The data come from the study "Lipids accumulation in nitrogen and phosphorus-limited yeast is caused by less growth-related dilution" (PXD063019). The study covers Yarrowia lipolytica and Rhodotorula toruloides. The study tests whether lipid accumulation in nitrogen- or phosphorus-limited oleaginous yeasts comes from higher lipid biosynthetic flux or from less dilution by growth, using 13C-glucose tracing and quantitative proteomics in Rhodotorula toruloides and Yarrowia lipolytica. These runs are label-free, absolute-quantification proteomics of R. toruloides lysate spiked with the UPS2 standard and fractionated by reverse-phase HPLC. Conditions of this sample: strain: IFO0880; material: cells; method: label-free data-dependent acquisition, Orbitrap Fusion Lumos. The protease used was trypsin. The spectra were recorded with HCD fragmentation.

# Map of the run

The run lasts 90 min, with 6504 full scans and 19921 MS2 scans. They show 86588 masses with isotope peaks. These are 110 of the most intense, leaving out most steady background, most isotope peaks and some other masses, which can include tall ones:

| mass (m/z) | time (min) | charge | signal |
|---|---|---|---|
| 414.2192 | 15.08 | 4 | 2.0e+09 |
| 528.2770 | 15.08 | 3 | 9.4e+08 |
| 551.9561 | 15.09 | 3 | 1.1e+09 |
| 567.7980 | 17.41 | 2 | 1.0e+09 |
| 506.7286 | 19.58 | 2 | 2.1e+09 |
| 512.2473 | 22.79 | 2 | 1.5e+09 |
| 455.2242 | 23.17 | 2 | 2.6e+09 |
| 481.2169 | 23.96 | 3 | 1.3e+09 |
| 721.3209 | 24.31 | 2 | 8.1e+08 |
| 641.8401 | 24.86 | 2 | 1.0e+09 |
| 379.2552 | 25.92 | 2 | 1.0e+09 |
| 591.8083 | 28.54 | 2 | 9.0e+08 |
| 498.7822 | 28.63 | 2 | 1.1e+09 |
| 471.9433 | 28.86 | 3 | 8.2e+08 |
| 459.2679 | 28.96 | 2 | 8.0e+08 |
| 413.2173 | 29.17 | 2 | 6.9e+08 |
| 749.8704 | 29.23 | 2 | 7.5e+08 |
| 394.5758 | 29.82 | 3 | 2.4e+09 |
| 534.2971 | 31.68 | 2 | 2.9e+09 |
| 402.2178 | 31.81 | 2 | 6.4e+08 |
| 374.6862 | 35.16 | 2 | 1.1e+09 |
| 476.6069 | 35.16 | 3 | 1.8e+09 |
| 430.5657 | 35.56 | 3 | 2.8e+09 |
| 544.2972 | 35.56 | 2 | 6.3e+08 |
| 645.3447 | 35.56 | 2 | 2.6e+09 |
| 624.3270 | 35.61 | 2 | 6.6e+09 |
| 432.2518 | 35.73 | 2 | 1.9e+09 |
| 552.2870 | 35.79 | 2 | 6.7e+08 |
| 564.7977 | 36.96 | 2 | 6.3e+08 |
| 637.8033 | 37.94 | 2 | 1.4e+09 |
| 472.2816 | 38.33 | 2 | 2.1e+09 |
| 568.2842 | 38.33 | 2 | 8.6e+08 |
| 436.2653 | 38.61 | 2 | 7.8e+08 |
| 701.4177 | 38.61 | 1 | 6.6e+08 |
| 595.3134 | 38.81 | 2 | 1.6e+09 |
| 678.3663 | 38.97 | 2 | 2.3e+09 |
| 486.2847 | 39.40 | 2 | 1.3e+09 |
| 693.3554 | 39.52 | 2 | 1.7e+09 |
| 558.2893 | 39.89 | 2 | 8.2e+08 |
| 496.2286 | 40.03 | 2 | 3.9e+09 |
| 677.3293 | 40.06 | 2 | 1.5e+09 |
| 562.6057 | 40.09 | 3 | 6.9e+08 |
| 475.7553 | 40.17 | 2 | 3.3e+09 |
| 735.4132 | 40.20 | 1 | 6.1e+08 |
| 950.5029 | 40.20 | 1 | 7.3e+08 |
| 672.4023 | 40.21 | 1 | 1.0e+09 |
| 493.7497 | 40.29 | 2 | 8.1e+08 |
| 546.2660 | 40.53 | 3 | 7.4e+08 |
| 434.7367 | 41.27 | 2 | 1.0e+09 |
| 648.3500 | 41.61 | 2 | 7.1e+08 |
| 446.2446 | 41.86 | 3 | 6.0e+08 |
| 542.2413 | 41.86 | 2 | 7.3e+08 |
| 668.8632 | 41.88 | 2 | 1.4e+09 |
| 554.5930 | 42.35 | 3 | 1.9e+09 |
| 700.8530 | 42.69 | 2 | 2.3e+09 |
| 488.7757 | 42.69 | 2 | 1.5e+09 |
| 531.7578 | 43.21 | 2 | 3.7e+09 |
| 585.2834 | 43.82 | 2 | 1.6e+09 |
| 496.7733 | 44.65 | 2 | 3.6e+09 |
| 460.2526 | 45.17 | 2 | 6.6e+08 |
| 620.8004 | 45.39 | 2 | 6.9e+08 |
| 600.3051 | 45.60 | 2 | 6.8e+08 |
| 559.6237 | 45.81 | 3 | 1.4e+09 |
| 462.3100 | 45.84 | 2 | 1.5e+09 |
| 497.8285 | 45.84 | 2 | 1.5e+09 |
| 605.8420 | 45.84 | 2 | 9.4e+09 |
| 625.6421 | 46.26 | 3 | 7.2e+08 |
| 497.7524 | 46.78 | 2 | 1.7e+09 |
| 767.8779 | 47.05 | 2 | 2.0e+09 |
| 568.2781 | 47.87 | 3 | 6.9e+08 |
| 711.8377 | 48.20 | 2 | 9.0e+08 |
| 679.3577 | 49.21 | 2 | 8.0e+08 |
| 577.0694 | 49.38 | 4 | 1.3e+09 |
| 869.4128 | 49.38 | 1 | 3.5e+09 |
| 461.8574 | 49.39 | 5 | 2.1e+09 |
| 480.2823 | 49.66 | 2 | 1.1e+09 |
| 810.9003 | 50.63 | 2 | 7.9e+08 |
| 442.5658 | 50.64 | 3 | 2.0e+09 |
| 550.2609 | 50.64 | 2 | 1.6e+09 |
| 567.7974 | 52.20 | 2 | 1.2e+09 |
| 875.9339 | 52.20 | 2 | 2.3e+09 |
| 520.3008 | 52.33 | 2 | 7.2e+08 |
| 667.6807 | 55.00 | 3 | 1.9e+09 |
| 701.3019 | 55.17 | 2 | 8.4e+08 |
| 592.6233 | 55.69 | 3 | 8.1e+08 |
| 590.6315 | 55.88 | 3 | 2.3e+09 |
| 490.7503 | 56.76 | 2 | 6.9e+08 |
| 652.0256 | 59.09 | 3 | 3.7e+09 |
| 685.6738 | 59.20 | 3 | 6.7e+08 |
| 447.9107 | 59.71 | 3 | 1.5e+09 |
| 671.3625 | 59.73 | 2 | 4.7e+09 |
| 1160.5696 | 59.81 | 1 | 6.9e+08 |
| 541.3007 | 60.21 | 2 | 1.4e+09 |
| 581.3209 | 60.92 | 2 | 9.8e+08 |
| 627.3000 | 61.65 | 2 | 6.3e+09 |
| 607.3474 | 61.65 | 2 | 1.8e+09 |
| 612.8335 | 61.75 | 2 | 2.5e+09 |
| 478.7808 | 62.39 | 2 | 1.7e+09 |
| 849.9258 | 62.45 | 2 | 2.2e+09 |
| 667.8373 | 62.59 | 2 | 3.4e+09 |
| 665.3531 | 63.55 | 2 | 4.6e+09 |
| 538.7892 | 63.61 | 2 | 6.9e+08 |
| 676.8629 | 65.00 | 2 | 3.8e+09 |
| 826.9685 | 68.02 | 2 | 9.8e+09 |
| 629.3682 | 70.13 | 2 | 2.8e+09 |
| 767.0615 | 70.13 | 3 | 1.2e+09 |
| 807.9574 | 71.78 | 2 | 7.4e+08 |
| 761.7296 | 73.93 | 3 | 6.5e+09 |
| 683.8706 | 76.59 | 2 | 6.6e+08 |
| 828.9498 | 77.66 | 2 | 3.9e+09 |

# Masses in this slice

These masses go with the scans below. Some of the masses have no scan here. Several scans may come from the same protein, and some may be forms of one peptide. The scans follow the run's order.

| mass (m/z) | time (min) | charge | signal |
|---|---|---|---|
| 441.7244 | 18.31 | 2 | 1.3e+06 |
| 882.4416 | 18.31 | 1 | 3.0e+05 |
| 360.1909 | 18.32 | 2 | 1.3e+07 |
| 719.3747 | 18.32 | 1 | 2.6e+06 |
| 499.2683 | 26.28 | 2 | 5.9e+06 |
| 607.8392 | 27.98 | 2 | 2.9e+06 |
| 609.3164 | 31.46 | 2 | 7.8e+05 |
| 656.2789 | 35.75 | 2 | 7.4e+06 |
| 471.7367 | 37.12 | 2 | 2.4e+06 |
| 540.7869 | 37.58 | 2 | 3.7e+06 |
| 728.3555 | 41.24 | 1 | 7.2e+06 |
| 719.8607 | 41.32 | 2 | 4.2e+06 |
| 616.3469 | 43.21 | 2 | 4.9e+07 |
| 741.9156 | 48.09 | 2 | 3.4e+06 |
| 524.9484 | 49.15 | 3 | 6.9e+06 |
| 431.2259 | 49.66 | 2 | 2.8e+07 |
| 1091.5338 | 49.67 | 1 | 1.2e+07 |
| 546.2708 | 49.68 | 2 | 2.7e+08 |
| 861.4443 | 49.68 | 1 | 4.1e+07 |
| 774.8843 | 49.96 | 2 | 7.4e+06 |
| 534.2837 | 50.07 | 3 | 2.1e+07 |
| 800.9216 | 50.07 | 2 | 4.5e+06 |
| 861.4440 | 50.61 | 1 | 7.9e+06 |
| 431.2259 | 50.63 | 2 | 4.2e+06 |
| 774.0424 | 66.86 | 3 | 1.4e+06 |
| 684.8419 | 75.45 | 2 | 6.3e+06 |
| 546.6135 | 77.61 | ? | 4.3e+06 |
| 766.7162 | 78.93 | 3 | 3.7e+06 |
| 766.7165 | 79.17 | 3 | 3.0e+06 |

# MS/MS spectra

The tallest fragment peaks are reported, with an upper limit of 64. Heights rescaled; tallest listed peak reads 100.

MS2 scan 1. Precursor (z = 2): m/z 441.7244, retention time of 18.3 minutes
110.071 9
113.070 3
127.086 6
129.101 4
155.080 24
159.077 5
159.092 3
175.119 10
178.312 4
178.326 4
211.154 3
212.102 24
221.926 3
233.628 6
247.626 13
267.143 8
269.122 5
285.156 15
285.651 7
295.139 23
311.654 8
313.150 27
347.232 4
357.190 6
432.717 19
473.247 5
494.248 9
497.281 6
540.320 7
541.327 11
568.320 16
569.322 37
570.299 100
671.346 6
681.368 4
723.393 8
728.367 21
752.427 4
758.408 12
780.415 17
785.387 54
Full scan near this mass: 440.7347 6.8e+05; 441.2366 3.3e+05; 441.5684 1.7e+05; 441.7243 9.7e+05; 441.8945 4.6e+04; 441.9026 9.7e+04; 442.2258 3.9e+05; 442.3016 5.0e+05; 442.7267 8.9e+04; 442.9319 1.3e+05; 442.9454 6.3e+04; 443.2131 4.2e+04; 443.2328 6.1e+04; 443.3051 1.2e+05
Proposed sequence: PGGTPGGPSR
Posterior probability: 99%
Source protein: PHD-type domain-containing protein (FGENESH: predicted gene_7.287, A0A0K3CLF5)
Peak labels: 127.086 (a2); 155.080 (b2); 159.077 (internal GT); 175.119 (y1); 212.102 (b3); 285.156 (a4); 285.651 (y6++); 295.139 (b4-H2O); 313.150 (b4); 432.717 (precursor-H2O++); 473.247 (y5); 570.299 (y6); 671.346 (y7); 728.367 (y8); 785.387 (y9)

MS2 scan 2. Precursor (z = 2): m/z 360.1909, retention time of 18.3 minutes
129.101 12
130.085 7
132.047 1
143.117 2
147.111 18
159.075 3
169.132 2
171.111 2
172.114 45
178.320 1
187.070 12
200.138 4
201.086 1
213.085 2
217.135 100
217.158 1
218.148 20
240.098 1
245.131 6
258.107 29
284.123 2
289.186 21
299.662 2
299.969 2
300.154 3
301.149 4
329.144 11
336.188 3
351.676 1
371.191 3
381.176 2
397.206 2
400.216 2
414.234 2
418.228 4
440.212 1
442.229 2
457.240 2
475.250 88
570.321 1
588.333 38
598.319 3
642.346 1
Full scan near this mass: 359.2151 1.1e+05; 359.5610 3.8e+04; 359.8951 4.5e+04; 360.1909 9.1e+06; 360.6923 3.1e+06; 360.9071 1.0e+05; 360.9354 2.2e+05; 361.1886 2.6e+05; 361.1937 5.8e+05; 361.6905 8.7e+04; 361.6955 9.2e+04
Proposed sequence: MIGEAAK
Posterior probability: 98%
Source protein: FGENESH: predicted gene_16.44 protein (FGENESH: predicted gene_16.44, A0A0K3CR26)
Peak labels: 129.101 (y1-H2O); 130.085 (y1-NH3); 143.117 (internal IG-CO); 147.111 (y1); 159.075 (internal GE-CO); 171.111 (internal IG); 187.070 (internal GE); 200.138 (y2-H2O); 201.086 (internal EA); 217.135 (a2); 218.148 (y2); 240.098 (internal GEA-H2O); 245.131 (b2); 258.107 (internal GEA); 289.186 (y3); 300.154 (internal IGE); 329.144 (internal GEAA); 351.676 (precursor-NH3++); 371.191 (internal IGEA); 400.216 (y4-H2O); 418.228 (y4); 457.240 (y5-H2O); 475.250 (y5); 570.321 (y6-H2O); 588.333 (y6)

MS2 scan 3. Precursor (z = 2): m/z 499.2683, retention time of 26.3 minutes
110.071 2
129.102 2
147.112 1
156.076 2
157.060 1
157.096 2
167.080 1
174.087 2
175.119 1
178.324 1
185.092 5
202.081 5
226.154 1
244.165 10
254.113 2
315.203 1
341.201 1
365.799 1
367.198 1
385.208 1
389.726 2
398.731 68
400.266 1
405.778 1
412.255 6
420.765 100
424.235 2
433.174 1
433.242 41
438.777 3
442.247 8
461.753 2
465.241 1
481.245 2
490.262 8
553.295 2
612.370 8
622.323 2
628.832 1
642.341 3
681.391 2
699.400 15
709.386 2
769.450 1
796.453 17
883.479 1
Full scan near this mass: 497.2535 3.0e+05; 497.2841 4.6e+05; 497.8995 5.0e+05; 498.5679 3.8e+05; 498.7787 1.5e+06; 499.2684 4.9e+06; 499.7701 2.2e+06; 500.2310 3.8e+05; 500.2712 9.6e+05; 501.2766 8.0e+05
Proposed sequence: GGSPSLSPAPK
Posterior probability: 99%
Source protein: PHD-type domain-containing protein (FGENESH: predicted gene_7.287, A0A0K3CLF5)
Peak labels: 129.102 (y1-H2O); 147.112 (y1); 157.096 (internal SP-CO); 167.080 (internal SP-H2O); 174.087 (a3); 185.092 (internal SP); 202.081 (b3); 226.154 (y2-H2O); 244.165 (y2); 315.203 (y3); 341.201 (y7-H2O++); 385.208 (internal SPSL); 389.726 (y8-H2O++); 398.731 (y8++); 412.255 (y4); 433.242 (y9-H2O++); 442.247 (y9++); 461.753 (y10-H2O++); 481.245 (b6-H2O); 490.262 (precursor-H2O++); 553.295 (internal PSLSPA); 612.370 (y6); 681.391 (y7-H2O); 699.400 (y7); 796.453 (y8); 883.479 (y9)

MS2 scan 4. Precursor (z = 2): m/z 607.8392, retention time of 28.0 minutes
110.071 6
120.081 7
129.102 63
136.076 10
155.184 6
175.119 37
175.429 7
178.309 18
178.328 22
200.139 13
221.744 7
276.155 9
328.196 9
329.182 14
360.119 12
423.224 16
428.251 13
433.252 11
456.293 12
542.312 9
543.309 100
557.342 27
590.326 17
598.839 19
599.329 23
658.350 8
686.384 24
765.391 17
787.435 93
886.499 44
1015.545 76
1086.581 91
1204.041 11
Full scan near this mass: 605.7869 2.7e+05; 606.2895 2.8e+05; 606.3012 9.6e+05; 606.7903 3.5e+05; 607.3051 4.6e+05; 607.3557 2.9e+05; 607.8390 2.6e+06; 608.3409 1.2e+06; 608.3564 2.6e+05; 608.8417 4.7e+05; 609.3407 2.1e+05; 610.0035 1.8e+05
Proposed sequence: KAEVTETPLAR
Posterior probability: 99%
Source protein: COP9 signalosome complex subunit 5 (FGENESH: predicted gene_10.162, A0A0K3CIH9)
Peak labels: 175.119 (y1); 200.139 (b2); 329.182 (b3); 428.251 (b4); 456.293 (y4); 557.342 (y5); 598.839 (precursor-H2O++); 599.329 (precursor-NH3++); 686.384 (y6); 787.435 (y7); 886.499 (y8); 1015.545 (y9); 1086.581 (y10)

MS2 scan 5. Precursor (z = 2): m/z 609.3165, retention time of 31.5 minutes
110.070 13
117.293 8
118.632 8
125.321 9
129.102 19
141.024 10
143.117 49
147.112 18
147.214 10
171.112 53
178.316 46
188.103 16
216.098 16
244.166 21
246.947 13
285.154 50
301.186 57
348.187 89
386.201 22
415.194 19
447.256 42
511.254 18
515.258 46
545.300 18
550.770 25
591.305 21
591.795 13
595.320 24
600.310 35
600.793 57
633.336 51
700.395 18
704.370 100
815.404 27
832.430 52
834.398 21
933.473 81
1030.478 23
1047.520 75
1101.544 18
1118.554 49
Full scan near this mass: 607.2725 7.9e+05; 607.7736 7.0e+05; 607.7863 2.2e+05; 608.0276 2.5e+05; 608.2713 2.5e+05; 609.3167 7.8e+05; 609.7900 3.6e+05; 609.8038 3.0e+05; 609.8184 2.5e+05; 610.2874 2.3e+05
Proposed sequence: VANTQAWVSNK
Posterior probability: 99%
Source protein: FGENESH: predicted gene_16.44 protein (FGENESH: predicted gene_16.44, A0A0K3CR26)
Peak labels: 129.102 (y1-H2O); 143.117 (a2); 147.112 (y1); 171.112 (b2); 188.103 (internal NT-CO); 216.098 (internal NT); 285.154 (b3); 348.187 (y3); 386.201 (b4); 415.194 (internal ANTQ); 447.256 (y4); 515.258 (y9-H2O++); 550.770 (y10-H2O++); 600.310 (precursor-H2O++); 600.793 (precursor-NH3++); 633.336 (y5); 704.370 (y6); 815.404 (y7-NH3); 832.430 (y7); 933.473 (y8); 1030.478 (y9-NH3); 1047.520 (y9); 1118.554 (y10)

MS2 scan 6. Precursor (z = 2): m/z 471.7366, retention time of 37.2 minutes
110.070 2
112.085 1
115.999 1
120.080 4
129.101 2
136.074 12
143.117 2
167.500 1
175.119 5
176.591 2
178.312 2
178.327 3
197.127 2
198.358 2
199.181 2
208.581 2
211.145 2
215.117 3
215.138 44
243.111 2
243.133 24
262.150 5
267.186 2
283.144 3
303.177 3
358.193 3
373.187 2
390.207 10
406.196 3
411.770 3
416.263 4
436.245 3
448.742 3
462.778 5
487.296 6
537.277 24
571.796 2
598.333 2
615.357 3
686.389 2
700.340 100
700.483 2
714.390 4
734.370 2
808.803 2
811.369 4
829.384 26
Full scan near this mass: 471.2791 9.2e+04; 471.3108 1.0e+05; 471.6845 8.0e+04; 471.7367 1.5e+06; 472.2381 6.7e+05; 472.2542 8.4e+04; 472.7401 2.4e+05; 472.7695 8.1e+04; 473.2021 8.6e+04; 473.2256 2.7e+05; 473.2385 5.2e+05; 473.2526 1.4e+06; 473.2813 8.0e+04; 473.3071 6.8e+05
Proposed sequence: LEYFQSR
Posterior probability: 99%
Source protein: 40S ribosomal protein S12 (Rt10032_c07g3032, A0A511KGH5)
Peak labels: 112.085 (imm(R-NH3)); 120.080 (imm(F)); 136.074 (imm(Y)); 175.119 (y1); 215.138 (a2); 243.133 (b2); 262.150 (y2); 390.207 (y3); 406.196 (b3); 537.277 (y4); 700.340 (y5); 811.369 (y6-H2O); 829.384 (y6)

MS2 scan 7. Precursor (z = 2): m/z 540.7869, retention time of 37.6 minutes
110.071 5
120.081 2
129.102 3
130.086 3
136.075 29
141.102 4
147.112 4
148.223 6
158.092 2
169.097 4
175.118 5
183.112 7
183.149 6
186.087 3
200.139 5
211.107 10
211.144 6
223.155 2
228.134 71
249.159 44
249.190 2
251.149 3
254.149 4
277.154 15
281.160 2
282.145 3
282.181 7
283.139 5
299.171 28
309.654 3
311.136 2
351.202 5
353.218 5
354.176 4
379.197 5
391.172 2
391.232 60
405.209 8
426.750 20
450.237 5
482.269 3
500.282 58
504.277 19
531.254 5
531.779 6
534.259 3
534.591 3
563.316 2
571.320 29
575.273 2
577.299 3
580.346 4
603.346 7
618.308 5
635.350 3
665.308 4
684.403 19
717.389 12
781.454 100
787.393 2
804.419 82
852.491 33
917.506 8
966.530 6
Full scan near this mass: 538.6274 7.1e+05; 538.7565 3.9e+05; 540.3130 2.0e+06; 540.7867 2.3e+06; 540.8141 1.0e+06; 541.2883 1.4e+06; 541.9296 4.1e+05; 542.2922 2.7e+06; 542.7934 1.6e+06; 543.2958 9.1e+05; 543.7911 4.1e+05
Proposed sequence: YLSNVVTER
Posterior probability: 99%
Source protein: Sorting nexin-4 (FGENESH: predicted gene_2.584, A0A0K3C777)
Peak labels: 136.075 (imm(Y)); 158.092 (y1-NH3); 175.118 (y1); 249.159 (a2); 277.154 (b2); 405.209 (y3); 504.277 (y4); 531.779 (precursor-H2O++); 577.299 (b5); 603.346 (y5); 717.389 (y6); 787.393 (y7-NH3); 804.419 (y7); 917.506 (y8)

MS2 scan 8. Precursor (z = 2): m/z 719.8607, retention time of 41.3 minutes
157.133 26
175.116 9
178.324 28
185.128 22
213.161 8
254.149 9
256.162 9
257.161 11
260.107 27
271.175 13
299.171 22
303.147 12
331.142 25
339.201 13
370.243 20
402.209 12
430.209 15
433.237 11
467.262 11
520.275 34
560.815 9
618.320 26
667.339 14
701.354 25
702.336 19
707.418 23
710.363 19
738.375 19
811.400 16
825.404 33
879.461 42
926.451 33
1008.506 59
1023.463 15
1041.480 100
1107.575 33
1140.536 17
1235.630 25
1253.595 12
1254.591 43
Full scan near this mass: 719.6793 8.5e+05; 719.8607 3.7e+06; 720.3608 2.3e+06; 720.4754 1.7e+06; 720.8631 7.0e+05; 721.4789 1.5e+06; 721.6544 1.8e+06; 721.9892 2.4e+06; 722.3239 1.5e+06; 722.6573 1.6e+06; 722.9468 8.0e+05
Proposed sequence: LAGGVDTSASFGGATK
Posterior probability: 99%
Source protein: BY PROTMAP: gi|472587806|gb|EMS25302.1| Sit4-associated protein [Rhodosporidium toruloides NP11] gi|647398866|emb|CDR43112.1| RHTO0S07e08438g1_1 [Rhodosporidium toruloides] (FGENESH: predicted gene_7.282, A0A0K3CLF2)
Peak labels: 157.133 (a2); 185.128 (b2); 271.175 (a4); 299.171 (b4); 433.237 (y5); 667.339 (y7); 738.375 (y8); 825.404 (y9); 926.451 (y10); 1023.463 (y11-H2O); 1041.480 (y11); 1254.591 (y14)

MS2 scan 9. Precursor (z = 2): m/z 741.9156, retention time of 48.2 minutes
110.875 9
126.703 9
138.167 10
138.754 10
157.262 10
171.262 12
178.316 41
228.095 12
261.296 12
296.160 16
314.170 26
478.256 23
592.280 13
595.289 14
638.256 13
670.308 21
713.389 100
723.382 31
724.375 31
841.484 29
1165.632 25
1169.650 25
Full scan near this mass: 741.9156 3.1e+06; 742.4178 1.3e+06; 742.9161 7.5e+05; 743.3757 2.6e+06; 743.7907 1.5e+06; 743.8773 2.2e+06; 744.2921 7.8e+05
Proposed sequence: (ac)-ATVSQLKPPTATAR
Posterior probability: 60%
Source protein: Proteophosphoglycan ppg4 (AAT19DRAFT_8665, A0A2T0AHV2), if the peptide is right
Peak labels: 296.160 (b3-H2O); 314.170 (b3); 713.389 (y7); 841.484 (y8); 1169.650 (y11)

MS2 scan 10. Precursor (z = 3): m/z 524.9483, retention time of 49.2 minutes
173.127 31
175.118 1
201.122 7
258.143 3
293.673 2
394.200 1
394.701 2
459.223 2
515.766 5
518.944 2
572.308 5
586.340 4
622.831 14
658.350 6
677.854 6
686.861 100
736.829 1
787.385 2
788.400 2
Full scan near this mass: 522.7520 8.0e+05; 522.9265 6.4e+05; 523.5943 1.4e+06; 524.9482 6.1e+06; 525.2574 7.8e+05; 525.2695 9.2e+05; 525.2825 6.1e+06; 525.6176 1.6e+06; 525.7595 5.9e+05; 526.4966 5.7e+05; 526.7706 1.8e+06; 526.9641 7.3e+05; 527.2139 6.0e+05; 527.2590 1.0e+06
Proposed sequence: SLGATLLSEDAPSRR
Posterior probability: 98%
Source protein: Proteophosphoglycan ppg4 (FGENESH: predicted gene_1.600, A0A0K3C508)
Peak labels: 173.127 (a2); 175.118 (y1); 201.122 (b2); 258.143 (b3); 293.673 (y5++); 459.223 (y8++); 515.766 (y9++); 518.944 (precursor-H2O+++); 572.308 (y10++); 586.340 (y5); 622.831 (y11++); 658.350 (y12++); 677.854 (y13-H2O++); 686.861 (y13++)

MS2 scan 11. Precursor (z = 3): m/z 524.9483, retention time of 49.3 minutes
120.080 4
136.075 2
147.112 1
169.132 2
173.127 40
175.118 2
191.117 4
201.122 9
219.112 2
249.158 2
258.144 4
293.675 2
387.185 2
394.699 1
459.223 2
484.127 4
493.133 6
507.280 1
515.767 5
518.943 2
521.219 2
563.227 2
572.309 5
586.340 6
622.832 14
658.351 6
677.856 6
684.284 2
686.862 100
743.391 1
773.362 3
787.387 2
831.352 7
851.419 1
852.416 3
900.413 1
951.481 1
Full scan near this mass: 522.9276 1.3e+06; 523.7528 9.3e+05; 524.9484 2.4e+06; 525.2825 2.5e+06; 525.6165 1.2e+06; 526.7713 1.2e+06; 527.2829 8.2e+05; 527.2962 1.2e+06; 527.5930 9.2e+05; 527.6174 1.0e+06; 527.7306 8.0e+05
The same precursor as scan 10 and at about the same time. Recurring here: scan 10's y5, y5++, y8++, y9++, y10++, y11++, y12++ and y13++.
Proposed sequence: SLGATLLSEDAPSRR
Posterior probability: 99%
Source protein: Proteophosphoglycan ppg4 (FGENESH: predicted gene_1.600, A0A0K3C508)
Peak labels: 173.127 (a2); 175.118 (y1); 201.122 (b2); 258.144 (b3); 293.675 (y5++); 459.223 (y8++); 515.767 (y9++); 518.943 (precursor-H2O+++); 572.309 (y10++); 586.340 (y5); 622.832 (y11++); 658.351 (y12++); 677.856 (y13-H2O++); 686.862 (y13++); 900.413 (y8-NH3)

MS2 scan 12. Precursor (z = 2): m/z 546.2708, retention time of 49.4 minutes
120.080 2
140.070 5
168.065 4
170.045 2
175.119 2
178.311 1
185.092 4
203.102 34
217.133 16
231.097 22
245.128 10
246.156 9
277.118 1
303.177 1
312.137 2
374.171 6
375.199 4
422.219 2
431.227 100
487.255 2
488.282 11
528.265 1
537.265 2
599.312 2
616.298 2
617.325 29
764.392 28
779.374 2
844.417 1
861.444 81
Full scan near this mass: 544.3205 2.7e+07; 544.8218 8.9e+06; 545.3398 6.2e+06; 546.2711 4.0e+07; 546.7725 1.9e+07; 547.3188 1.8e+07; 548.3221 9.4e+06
Proposed sequence: TEPFELEAR
Posterior probability: 99%
Source protein: FGENESH: predicted gene_16.44 protein (FGENESH: predicted gene_16.44, A0A0K3CR26)
Peak labels: 120.080 (imm(F)); 175.119 (y1); 203.102 (a2); 217.133 (internal PF-CO); 231.097 (b2); 245.128 (internal PF); 246.156 (y2); 277.118 (internal FE); 374.171 (internal EPF); 375.199 (y3); 422.219 (y7-H2O++); 431.227 (y7++); 487.255 (internal PFEL); 488.282 (y4); 537.265 (precursor-H2O++); 599.312 (y5-H2O); 616.298 (internal PFELE); 617.325 (y5); 764.392 (y6); 844.417 (y7-NH3); 861.444 (y7)

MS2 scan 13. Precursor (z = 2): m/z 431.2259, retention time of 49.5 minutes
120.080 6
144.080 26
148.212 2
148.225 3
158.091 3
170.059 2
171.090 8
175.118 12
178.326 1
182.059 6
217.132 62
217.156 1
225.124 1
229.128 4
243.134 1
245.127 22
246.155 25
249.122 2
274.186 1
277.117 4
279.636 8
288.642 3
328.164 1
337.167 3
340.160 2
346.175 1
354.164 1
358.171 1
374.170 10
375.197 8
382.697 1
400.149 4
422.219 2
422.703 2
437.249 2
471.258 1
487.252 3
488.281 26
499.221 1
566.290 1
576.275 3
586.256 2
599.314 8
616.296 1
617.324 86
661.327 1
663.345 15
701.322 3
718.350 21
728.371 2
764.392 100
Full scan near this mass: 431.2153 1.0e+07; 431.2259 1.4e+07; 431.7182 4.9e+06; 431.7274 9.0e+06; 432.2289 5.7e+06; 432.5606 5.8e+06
Compared with scan 12, this peptide measures about 230.09 Da lighter. The two peak together, so the shorter may have broken off the longer in the ion source. Shared peaks include that scan's y1, y2, y3, y4, y5 and y6.
Proposed sequence: PFELEAR
Posterior probability: 99%
Source protein: FGENESH: predicted gene_16.44 protein (FGENESH: predicted gene_16.44, A0A0K3CR26)
Peak labels: 120.080 (imm(F)); 158.091 (y1-NH3); 175.118 (y1); 217.132 (a2); 225.124 (internal EL-H2O); 229.128 (y2-NH3); 243.134 (internal EL); 245.127 (b2); 246.155 (y2); 249.122 (internal FE-CO); 277.117 (internal FE); 346.175 (a3); 358.171 (y3-NH3); 374.170 (b3); 375.197 (y3); 382.697 (y6++); 422.219 (precursor-H2O++); 471.258 (y4-NH3); 487.252 (b4); 488.281 (y4); 599.314 (y5-H2O); 616.296 (b5); 617.324 (y5); 764.392 (y6)

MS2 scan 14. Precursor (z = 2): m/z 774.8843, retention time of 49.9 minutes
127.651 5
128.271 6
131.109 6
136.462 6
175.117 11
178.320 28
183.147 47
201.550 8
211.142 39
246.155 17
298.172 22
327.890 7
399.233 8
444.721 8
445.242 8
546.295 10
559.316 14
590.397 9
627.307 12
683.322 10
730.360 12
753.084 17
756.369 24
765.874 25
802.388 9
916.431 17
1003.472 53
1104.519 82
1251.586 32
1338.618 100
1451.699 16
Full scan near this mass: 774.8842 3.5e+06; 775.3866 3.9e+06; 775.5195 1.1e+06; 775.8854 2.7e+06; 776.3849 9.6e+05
Proposed sequence: PLSFTSNQDEAIAR
Posterior probability: 99%
Source protein: FGENESH: predicted gene_16.44 protein (FGENESH: predicted gene_16.44, A0A0K3CR26)
Peak labels: 175.117 (y1); 183.147 (a2); 211.142 (b2); 246.155 (y2); 298.172 (b3); 445.242 (b4); 559.316 (y5); 765.874 (precursor-H2O++); 1003.472 (y9); 1104.519 (y10); 1251.586 (y11); 1338.618 (y12); 1451.699 (y13)

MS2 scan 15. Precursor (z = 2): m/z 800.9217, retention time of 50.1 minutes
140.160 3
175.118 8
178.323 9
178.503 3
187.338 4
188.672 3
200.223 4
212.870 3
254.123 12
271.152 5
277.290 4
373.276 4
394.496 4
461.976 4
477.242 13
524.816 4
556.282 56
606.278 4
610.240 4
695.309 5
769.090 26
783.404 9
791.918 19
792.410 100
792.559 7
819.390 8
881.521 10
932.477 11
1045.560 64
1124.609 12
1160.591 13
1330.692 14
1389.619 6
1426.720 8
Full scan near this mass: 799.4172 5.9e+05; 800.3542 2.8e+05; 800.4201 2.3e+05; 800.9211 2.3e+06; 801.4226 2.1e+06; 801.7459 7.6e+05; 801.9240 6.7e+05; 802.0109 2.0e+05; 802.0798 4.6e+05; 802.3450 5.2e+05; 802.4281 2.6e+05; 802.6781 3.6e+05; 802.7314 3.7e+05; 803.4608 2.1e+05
Proposed sequence: NRGIDILVNETSNR
Posterior probability: 99%
Source protein: FGENESH: predicted gene_16.44 protein (FGENESH: predicted gene_16.44, A0A0K3CR26)
Peak labels: 175.118 (y1); 254.123 (b2-NH3); 271.152 (b2); 477.242 (y4); 556.282 (b5); 606.278 (y5); 791.918 (precursor-H2O++); 792.410 (precursor-NH3++); 819.390 (y7); 881.521 (b8); 932.477 (y8); 1045.560 (y9); 1124.609 (b10); 1160.591 (y10); 1330.692 (y12); 1426.720 (b13)

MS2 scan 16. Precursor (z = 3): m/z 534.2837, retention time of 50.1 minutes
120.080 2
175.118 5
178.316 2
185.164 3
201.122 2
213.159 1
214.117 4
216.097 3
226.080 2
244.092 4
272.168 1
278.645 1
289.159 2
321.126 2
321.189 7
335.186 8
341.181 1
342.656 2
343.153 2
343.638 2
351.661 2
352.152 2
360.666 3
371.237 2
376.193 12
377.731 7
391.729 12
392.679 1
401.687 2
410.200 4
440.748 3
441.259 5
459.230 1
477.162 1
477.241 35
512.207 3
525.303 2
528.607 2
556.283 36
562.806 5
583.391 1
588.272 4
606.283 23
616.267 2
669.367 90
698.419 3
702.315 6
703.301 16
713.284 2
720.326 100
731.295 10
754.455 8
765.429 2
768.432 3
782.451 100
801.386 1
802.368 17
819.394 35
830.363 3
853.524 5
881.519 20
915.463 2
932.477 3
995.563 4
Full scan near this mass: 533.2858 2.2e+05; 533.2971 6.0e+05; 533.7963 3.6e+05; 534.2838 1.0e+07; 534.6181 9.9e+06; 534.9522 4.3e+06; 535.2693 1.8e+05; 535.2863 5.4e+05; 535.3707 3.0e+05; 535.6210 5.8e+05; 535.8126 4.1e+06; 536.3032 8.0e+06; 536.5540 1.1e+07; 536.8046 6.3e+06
The same neutral mass as scan 15, at another charge and at about the same time. Shared peaks include scan 15's b5, b8, y1, y4, y5, y7 and y8.
Proposed sequence: NRGIDILVNETSNR
Posterior probability: 99%
Source protein: FGENESH: predicted gene_16.44 protein (FGENESH: predicted gene_16.44, A0A0K3CR26)
Peak labels: 175.118 (y1); 185.164 (internal LV-CO); 213.159 (internal LV); 214.117 (internal VN); 216.097 (internal NE-CO); 226.080 (internal NE-H2O); 244.092 (internal NE); 278.645 (b5++); 289.159 (y2); 335.186 (b6++); 351.661 (y6-H2O++); 352.152 (y6-NH3++); 360.666 (y6++); 376.193 (y3); 391.729 (b7++); 401.687 (y7-NH3++); 410.200 (y7++); 441.259 (b4); 459.230 (y4-H2O); 477.241 (y4); 528.607 (precursor-NH3+++); 556.283 (b5); 562.806 (b10++); 588.272 (y5-H2O); 606.283 (y5); 669.367 (b6); 702.315 (y6-H2O); 703.301 (y6-NH3); 720.326 (y6); 754.455 (a7); 765.429 (b7-NH3); 782.451 (b7); 801.386 (y7-H2O); 802.368 (y7-NH3); 819.394 (y7); 853.524 (a8); 881.519 (b8); 932.477 (y8); 995.563 (b9)

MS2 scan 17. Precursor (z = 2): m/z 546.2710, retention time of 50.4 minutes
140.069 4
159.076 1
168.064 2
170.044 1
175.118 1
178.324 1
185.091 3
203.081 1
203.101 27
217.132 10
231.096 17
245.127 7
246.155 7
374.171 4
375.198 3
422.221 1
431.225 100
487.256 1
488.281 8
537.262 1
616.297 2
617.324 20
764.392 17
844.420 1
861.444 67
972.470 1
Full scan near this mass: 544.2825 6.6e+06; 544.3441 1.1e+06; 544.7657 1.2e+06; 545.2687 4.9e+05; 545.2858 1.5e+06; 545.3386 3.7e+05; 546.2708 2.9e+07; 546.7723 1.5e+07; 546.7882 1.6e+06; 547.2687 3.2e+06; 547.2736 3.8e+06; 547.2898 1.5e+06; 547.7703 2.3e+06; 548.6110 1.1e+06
Same precursor as scan 12. Shared peaks include scan 12's y1, y2, y3, y4, y5, y6, y7 and y7++.
Proposed sequence: TEPFELEAR
Posterior probability: 99%
Source protein: FGENESH: predicted gene_16.44 protein (FGENESH: predicted gene_16.44, A0A0K3CR26)
Peak labels: 175.118 (y1); 203.101 (a2); 217.132 (internal PF-CO); 231.096 (b2); 245.127 (internal PF); 246.155 (y2); 374.171 (internal EPF); 375.198 (y3); 422.221 (y7-H2O++); 431.225 (y7++); 487.256 (internal PFEL); 488.281 (y4); 537.262 (precursor-H2O++); 616.297 (internal PFELE); 617.324 (y5); 764.392 (y6); 844.420 (y7-NH3); 861.444 (y7); 972.470 (y8-H2O)

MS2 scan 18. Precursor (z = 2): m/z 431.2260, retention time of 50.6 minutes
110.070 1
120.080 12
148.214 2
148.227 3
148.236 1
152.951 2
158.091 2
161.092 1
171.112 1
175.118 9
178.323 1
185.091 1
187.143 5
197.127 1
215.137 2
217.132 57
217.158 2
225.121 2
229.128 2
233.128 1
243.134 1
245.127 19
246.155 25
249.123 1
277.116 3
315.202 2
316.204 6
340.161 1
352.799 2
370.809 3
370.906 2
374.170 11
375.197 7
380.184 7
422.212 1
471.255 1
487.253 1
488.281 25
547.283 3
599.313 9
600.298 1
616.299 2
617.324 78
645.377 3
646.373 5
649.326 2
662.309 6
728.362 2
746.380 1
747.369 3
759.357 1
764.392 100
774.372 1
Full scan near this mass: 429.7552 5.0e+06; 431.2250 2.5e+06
Same precursor as scan 13. The peaks in common include scan 13's b4, b5, y1, y2, y3, y4, y5 and y6.
Proposed sequence: PFELEAR
Posterior probability: 99%
Source protein: FGENESH: predicted gene_16.44 protein (FGENESH: predicted gene_16.44, A0A0K3CR26)
Peak labels: 120.080 (imm(F)); 158.091 (y1-NH3); 175.118 (y1); 215.137 (internal EL-CO); 217.132 (a2); 225.121 (internal EL-H2O); 229.128 (y2-NH3); 243.134 (internal EL); 245.127 (b2); 246.155 (y2); 249.123 (internal FE-CO); 277.116 (internal FE); 374.170 (b3); 375.197 (y3); 471.255 (y4-NH3); 487.253 (b4); 488.281 (y4); 599.313 (y5-H2O); 600.298 (y5-NH3); 616.299 (b5); 617.324 (y5); 746.380 (y6-H2O); 747.369 (y6-NH3); 764.392 (y6)

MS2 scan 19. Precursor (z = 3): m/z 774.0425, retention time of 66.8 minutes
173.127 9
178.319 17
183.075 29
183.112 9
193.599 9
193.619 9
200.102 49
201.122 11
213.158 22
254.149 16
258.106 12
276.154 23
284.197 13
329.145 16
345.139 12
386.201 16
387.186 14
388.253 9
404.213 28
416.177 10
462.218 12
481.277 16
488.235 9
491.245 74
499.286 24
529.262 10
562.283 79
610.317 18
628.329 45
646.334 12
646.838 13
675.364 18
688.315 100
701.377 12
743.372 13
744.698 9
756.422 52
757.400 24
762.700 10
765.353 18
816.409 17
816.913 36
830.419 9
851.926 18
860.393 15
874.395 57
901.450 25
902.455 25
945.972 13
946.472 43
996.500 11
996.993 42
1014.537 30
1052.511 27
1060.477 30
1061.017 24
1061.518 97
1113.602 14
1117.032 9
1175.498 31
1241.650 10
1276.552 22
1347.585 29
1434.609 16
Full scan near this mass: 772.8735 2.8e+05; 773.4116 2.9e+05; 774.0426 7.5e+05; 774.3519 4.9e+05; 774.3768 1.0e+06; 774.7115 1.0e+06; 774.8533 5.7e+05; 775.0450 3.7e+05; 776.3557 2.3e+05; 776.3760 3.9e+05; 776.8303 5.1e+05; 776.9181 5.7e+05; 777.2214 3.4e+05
Proposed sequence: AQETSTAFNEQVLAEHEIFR
Posterior probability: 99%
Source protein: Sorting nexin-4 (FGENESH: predicted gene_2.584, A0A0K3C777)
Peak labels: 183.075 (b2-NH3); 200.102 (b2); 284.197 (internal VLA); 329.145 (b3); 701.377 (y5); 816.409 (y13++); 830.419 (y6); 851.926 (y14++); 901.450 (y7); 902.455 (y15++); 945.972 (y16++); 996.500 (y17++); 1014.537 (y8); 1052.511 (y18-NH3++); 1061.017 (y18++); 1113.602 (y9); 1241.650 (y10)

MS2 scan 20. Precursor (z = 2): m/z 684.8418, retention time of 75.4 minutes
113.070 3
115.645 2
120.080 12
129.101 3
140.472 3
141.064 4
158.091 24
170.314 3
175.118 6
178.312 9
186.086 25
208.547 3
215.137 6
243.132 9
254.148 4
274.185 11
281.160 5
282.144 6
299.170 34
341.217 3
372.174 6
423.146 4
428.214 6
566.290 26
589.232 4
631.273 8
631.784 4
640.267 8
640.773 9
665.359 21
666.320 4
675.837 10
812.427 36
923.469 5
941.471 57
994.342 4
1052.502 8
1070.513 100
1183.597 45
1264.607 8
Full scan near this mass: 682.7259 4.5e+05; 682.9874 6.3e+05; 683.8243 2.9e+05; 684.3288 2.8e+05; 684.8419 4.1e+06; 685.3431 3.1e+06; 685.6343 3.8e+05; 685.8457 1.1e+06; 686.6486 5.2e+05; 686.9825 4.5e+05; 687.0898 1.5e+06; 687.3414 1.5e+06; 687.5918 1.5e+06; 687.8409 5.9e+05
Proposed sequence: NALEEFVYEVR
Posterior probability: 99%
Source protein: FGENESH: predicted gene_16.44 protein (FGENESH: predicted gene_16.44, A0A0K3CR26)
Peak labels: 120.080 (imm(F)); 158.091 (a2); 175.118 (y1); 186.086 (b2); 215.137 (internal LE-CO); 243.132 (internal LE); 274.185 (y2); 281.160 (b3-H2O); 282.144 (b3-NH3); 299.170 (b3); 372.174 (internal LEE); 428.214 (b4); 566.290 (y4); 665.359 (y5); 675.837 (precursor-H2O++); 812.427 (y6); 923.469 (y7-H2O); 941.471 (y7); 1052.502 (y8-H2O); 1070.513 (y8); 1183.597 (y9)

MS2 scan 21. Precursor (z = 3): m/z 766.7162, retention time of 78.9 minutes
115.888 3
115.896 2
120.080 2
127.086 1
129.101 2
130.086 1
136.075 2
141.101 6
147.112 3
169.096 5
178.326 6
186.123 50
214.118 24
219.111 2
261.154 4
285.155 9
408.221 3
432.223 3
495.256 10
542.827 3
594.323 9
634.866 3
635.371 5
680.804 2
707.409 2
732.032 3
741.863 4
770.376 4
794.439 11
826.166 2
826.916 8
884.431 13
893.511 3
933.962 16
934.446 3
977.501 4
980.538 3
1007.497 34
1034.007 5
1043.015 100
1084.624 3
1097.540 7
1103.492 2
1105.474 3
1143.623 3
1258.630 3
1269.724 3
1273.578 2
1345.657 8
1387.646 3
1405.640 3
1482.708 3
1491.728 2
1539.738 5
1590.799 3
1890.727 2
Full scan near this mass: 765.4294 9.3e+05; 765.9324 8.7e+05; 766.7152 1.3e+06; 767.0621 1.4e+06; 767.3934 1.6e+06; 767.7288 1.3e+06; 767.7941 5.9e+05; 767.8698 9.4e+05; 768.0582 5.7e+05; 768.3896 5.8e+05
Proposed sequence: NVAFVDIGHSDYSVSIVSFNK
Posterior probability: 99%
Source protein: FGENESH: predicted gene_16.44 protein (FGENESH: predicted gene_16.44, A0A0K3CR26)
Peak labels: 120.080 (imm(F)); 129.101 (y1-H2O); 130.086 (y1-NH3); 136.075 (imm(Y)); 147.112 (y1); 186.123 (a2); 214.118 (b2); 219.111 (internal AF); 261.154 (y2); 285.155 (b3); 408.221 (y3); 432.223 (b4); 495.256 (y4); 594.323 (y5); 707.409 (y6); 741.863 (y13++); 770.376 (y14++); 794.439 (y7); 826.916 (y15++); 884.431 (y16++); 893.511 (y8); 933.962 (y17++); 980.538 (y9); 1007.497 (y18++); 1034.007 (y19-H2O++); 1043.015 (y19++); 1258.630 (y11); 1345.657 (y12); 1405.640 (b13); 1482.708 (y13); 1539.738 (y14)

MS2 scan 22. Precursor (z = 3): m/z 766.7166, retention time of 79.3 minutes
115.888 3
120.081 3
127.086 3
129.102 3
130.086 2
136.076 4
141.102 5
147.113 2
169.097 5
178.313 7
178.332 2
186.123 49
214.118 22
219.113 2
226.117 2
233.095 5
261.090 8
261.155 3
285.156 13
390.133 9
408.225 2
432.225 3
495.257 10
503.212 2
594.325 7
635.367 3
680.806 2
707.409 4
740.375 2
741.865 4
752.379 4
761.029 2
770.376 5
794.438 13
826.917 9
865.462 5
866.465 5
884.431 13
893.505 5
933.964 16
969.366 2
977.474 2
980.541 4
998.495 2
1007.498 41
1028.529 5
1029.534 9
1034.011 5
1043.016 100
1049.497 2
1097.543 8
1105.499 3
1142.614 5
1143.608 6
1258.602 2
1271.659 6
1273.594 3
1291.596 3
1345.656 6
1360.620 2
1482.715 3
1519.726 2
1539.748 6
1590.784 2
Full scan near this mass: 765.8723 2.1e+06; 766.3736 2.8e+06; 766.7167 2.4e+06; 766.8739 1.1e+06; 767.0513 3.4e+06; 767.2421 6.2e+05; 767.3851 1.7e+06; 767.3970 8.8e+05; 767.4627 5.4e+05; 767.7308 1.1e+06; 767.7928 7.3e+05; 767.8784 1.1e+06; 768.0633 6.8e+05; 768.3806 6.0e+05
Same precursor as scan 21 and at about the same time. The peaks in common include scan 21's y13++, y14, y14++, y15++, y16++, y17++, y18++ and y19++.
Proposed sequence: NVAFVDIGHSDYSVSIVSFNK
Posterior probability: 99%
Source protein: FGENESH: predicted gene_16.44 protein (FGENESH: predicted gene_16.44, A0A0K3CR26)
Peak labels: 120.081 (imm(F)); 129.102 (y1-H2O); 130.086 (y1-NH3); 136.076 (imm(Y)); 147.113 (y1); 186.123 (a2); 214.118 (b2); 219.113 (internal AF); 261.155 (y2); 285.156 (b3); 408.225 (y3); 432.225 (b4); 495.257 (y4); 594.325 (y5); 707.409 (y6); 741.865 (y13++); 770.376 (y14++); 794.438 (y7); 826.917 (y15++); 884.431 (y16++); 893.505 (y8); 933.964 (y17++); 980.541 (y9); 998.495 (y18-H2O++); 1007.498 (y18++); 1034.011 (y19-H2O++); 1043.016 (y19++); 1143.608 (y10); 1345.656 (y12); 1482.715 (y13); 1539.748 (y14)

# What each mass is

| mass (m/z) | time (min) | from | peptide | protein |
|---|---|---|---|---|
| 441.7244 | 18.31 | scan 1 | PGGTPGGPSR | PHD-type domain-containing protein (A0A0K3CLF5) |
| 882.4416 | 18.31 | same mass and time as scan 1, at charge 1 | PGGTPGGPSR | PHD-type domain-containing protein (A0A0K3CLF5) |
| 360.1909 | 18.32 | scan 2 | MIGEAAK | FGENESH: predicted gene_16.44 protein (A0A0K3CR26) |
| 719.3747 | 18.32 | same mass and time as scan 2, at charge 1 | MIGEAAK | FGENESH: predicted gene_16.44 protein (A0A0K3CR26) |
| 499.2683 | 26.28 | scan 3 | GGSPSLSPAPK | PHD-type domain-containing protein (A0A0K3CLF5) |
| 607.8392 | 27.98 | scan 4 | KAEVTETPLAR | COP9 signalosome complex subunit 5 (A0A0K3CIH9) |
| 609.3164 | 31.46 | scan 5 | VANTQAWVSNK | FGENESH: predicted gene_16.44 protein (A0A0K3CR26) |
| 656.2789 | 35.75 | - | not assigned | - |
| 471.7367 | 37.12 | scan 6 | LEYFQSR | 40S ribosomal protein S12 (A0A511KGH5) |
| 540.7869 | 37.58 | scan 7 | YLSNVVTER | Sorting nexin-4 (A0A0K3C777) |
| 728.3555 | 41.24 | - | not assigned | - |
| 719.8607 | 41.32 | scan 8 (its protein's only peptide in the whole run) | LAGGVDTSASFGGATK | BY PROTMAP: gi|472587806|gb|EMS25302.1| Sit4-associated protein [Rhodosporidium toruloides NP11] gi|647398866|emb|CDR43112.1| RHTO0S07e08438g1_1 [Rhodosporidium toruloides] (A0A0K3CLF2) (rests on one peptide) |
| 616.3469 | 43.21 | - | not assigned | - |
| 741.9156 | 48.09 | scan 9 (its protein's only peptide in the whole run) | (ac)-ATVSQLKPPTATAR (uncertain) | Proteophosphoglycan ppg4 (A0A2T0AHV2), if the peptide is right (rests on one peptide) |
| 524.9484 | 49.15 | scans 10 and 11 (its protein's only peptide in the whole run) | SLGATLLSEDAPSRR | Proteophosphoglycan ppg4 (A0A0K3C508) (rests on one peptide) |
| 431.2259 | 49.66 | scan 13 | PFELEAR | FGENESH: predicted gene_16.44 protein (A0A0K3CR26) |
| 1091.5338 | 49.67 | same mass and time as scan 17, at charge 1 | TEPFELEAR | FGENESH: predicted gene_16.44 protein (A0A0K3CR26) |
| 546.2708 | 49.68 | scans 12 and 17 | TEPFELEAR | FGENESH: predicted gene_16.44 protein (A0A0K3CR26) |
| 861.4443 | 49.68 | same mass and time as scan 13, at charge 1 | PFELEAR | FGENESH: predicted gene_16.44 protein (A0A0K3CR26) |
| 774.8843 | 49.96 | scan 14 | PLSFTSNQDEAIAR | FGENESH: predicted gene_16.44 protein (A0A0K3CR26) |
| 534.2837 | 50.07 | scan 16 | NRGIDILVNETSNR | FGENESH: predicted gene_16.44 protein (A0A0K3CR26) |
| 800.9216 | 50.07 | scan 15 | NRGIDILVNETSNR | FGENESH: predicted gene_16.44 protein (A0A0K3CR26) |
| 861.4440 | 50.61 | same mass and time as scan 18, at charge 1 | PFELEAR | FGENESH: predicted gene_16.44 protein (A0A0K3CR26) |
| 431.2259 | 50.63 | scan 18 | PFELEAR | FGENESH: predicted gene_16.44 protein (A0A0K3CR26) |
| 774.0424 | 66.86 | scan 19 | AQETSTAFNEQVLAEHEIFR | Sorting nexin-4 (A0A0K3C777) |
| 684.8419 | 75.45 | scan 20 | NALEEFVYEVR | FGENESH: predicted gene_16.44 protein (A0A0K3CR26) |
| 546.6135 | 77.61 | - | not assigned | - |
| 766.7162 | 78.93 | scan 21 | NVAFVDIGHSDYSVSIVSFNK | FGENESH: predicted gene_16.44 protein (A0A0K3CR26) |
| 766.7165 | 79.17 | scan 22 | NVAFVDIGHSDYSVSIVSFNK | FGENESH: predicted gene_16.44 protein (A0A0K3CR26) |

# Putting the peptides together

- Scans 1 and 3: 2 peptides of PHD-type domain-containing protein (FGENESH: predicted gene_7.287, A0A0K3CLF5). These scans cover residues 516-525 and 528-538 of its 767 residues.
- Scans 2, 5, 12, 13, 14, 15, 16, 17, 18, 20, 21 and 22: 8 peptides of FGENESH: predicted gene_16.44 protein (FGENESH: predicted gene_16.44, A0A0K3CR26). These scans cover residues 21-34, 48-54, 197-217, 360-373, 439-447, 586-596 and 701-711 of its 793 residues.
- Scans 7 and 19: 2 peptides of Sorting nexin-4 (FGENESH: predicted gene_2.584, A0A0K3C777). These scans cover residues 365-373 and 427-446 of its 489 residues.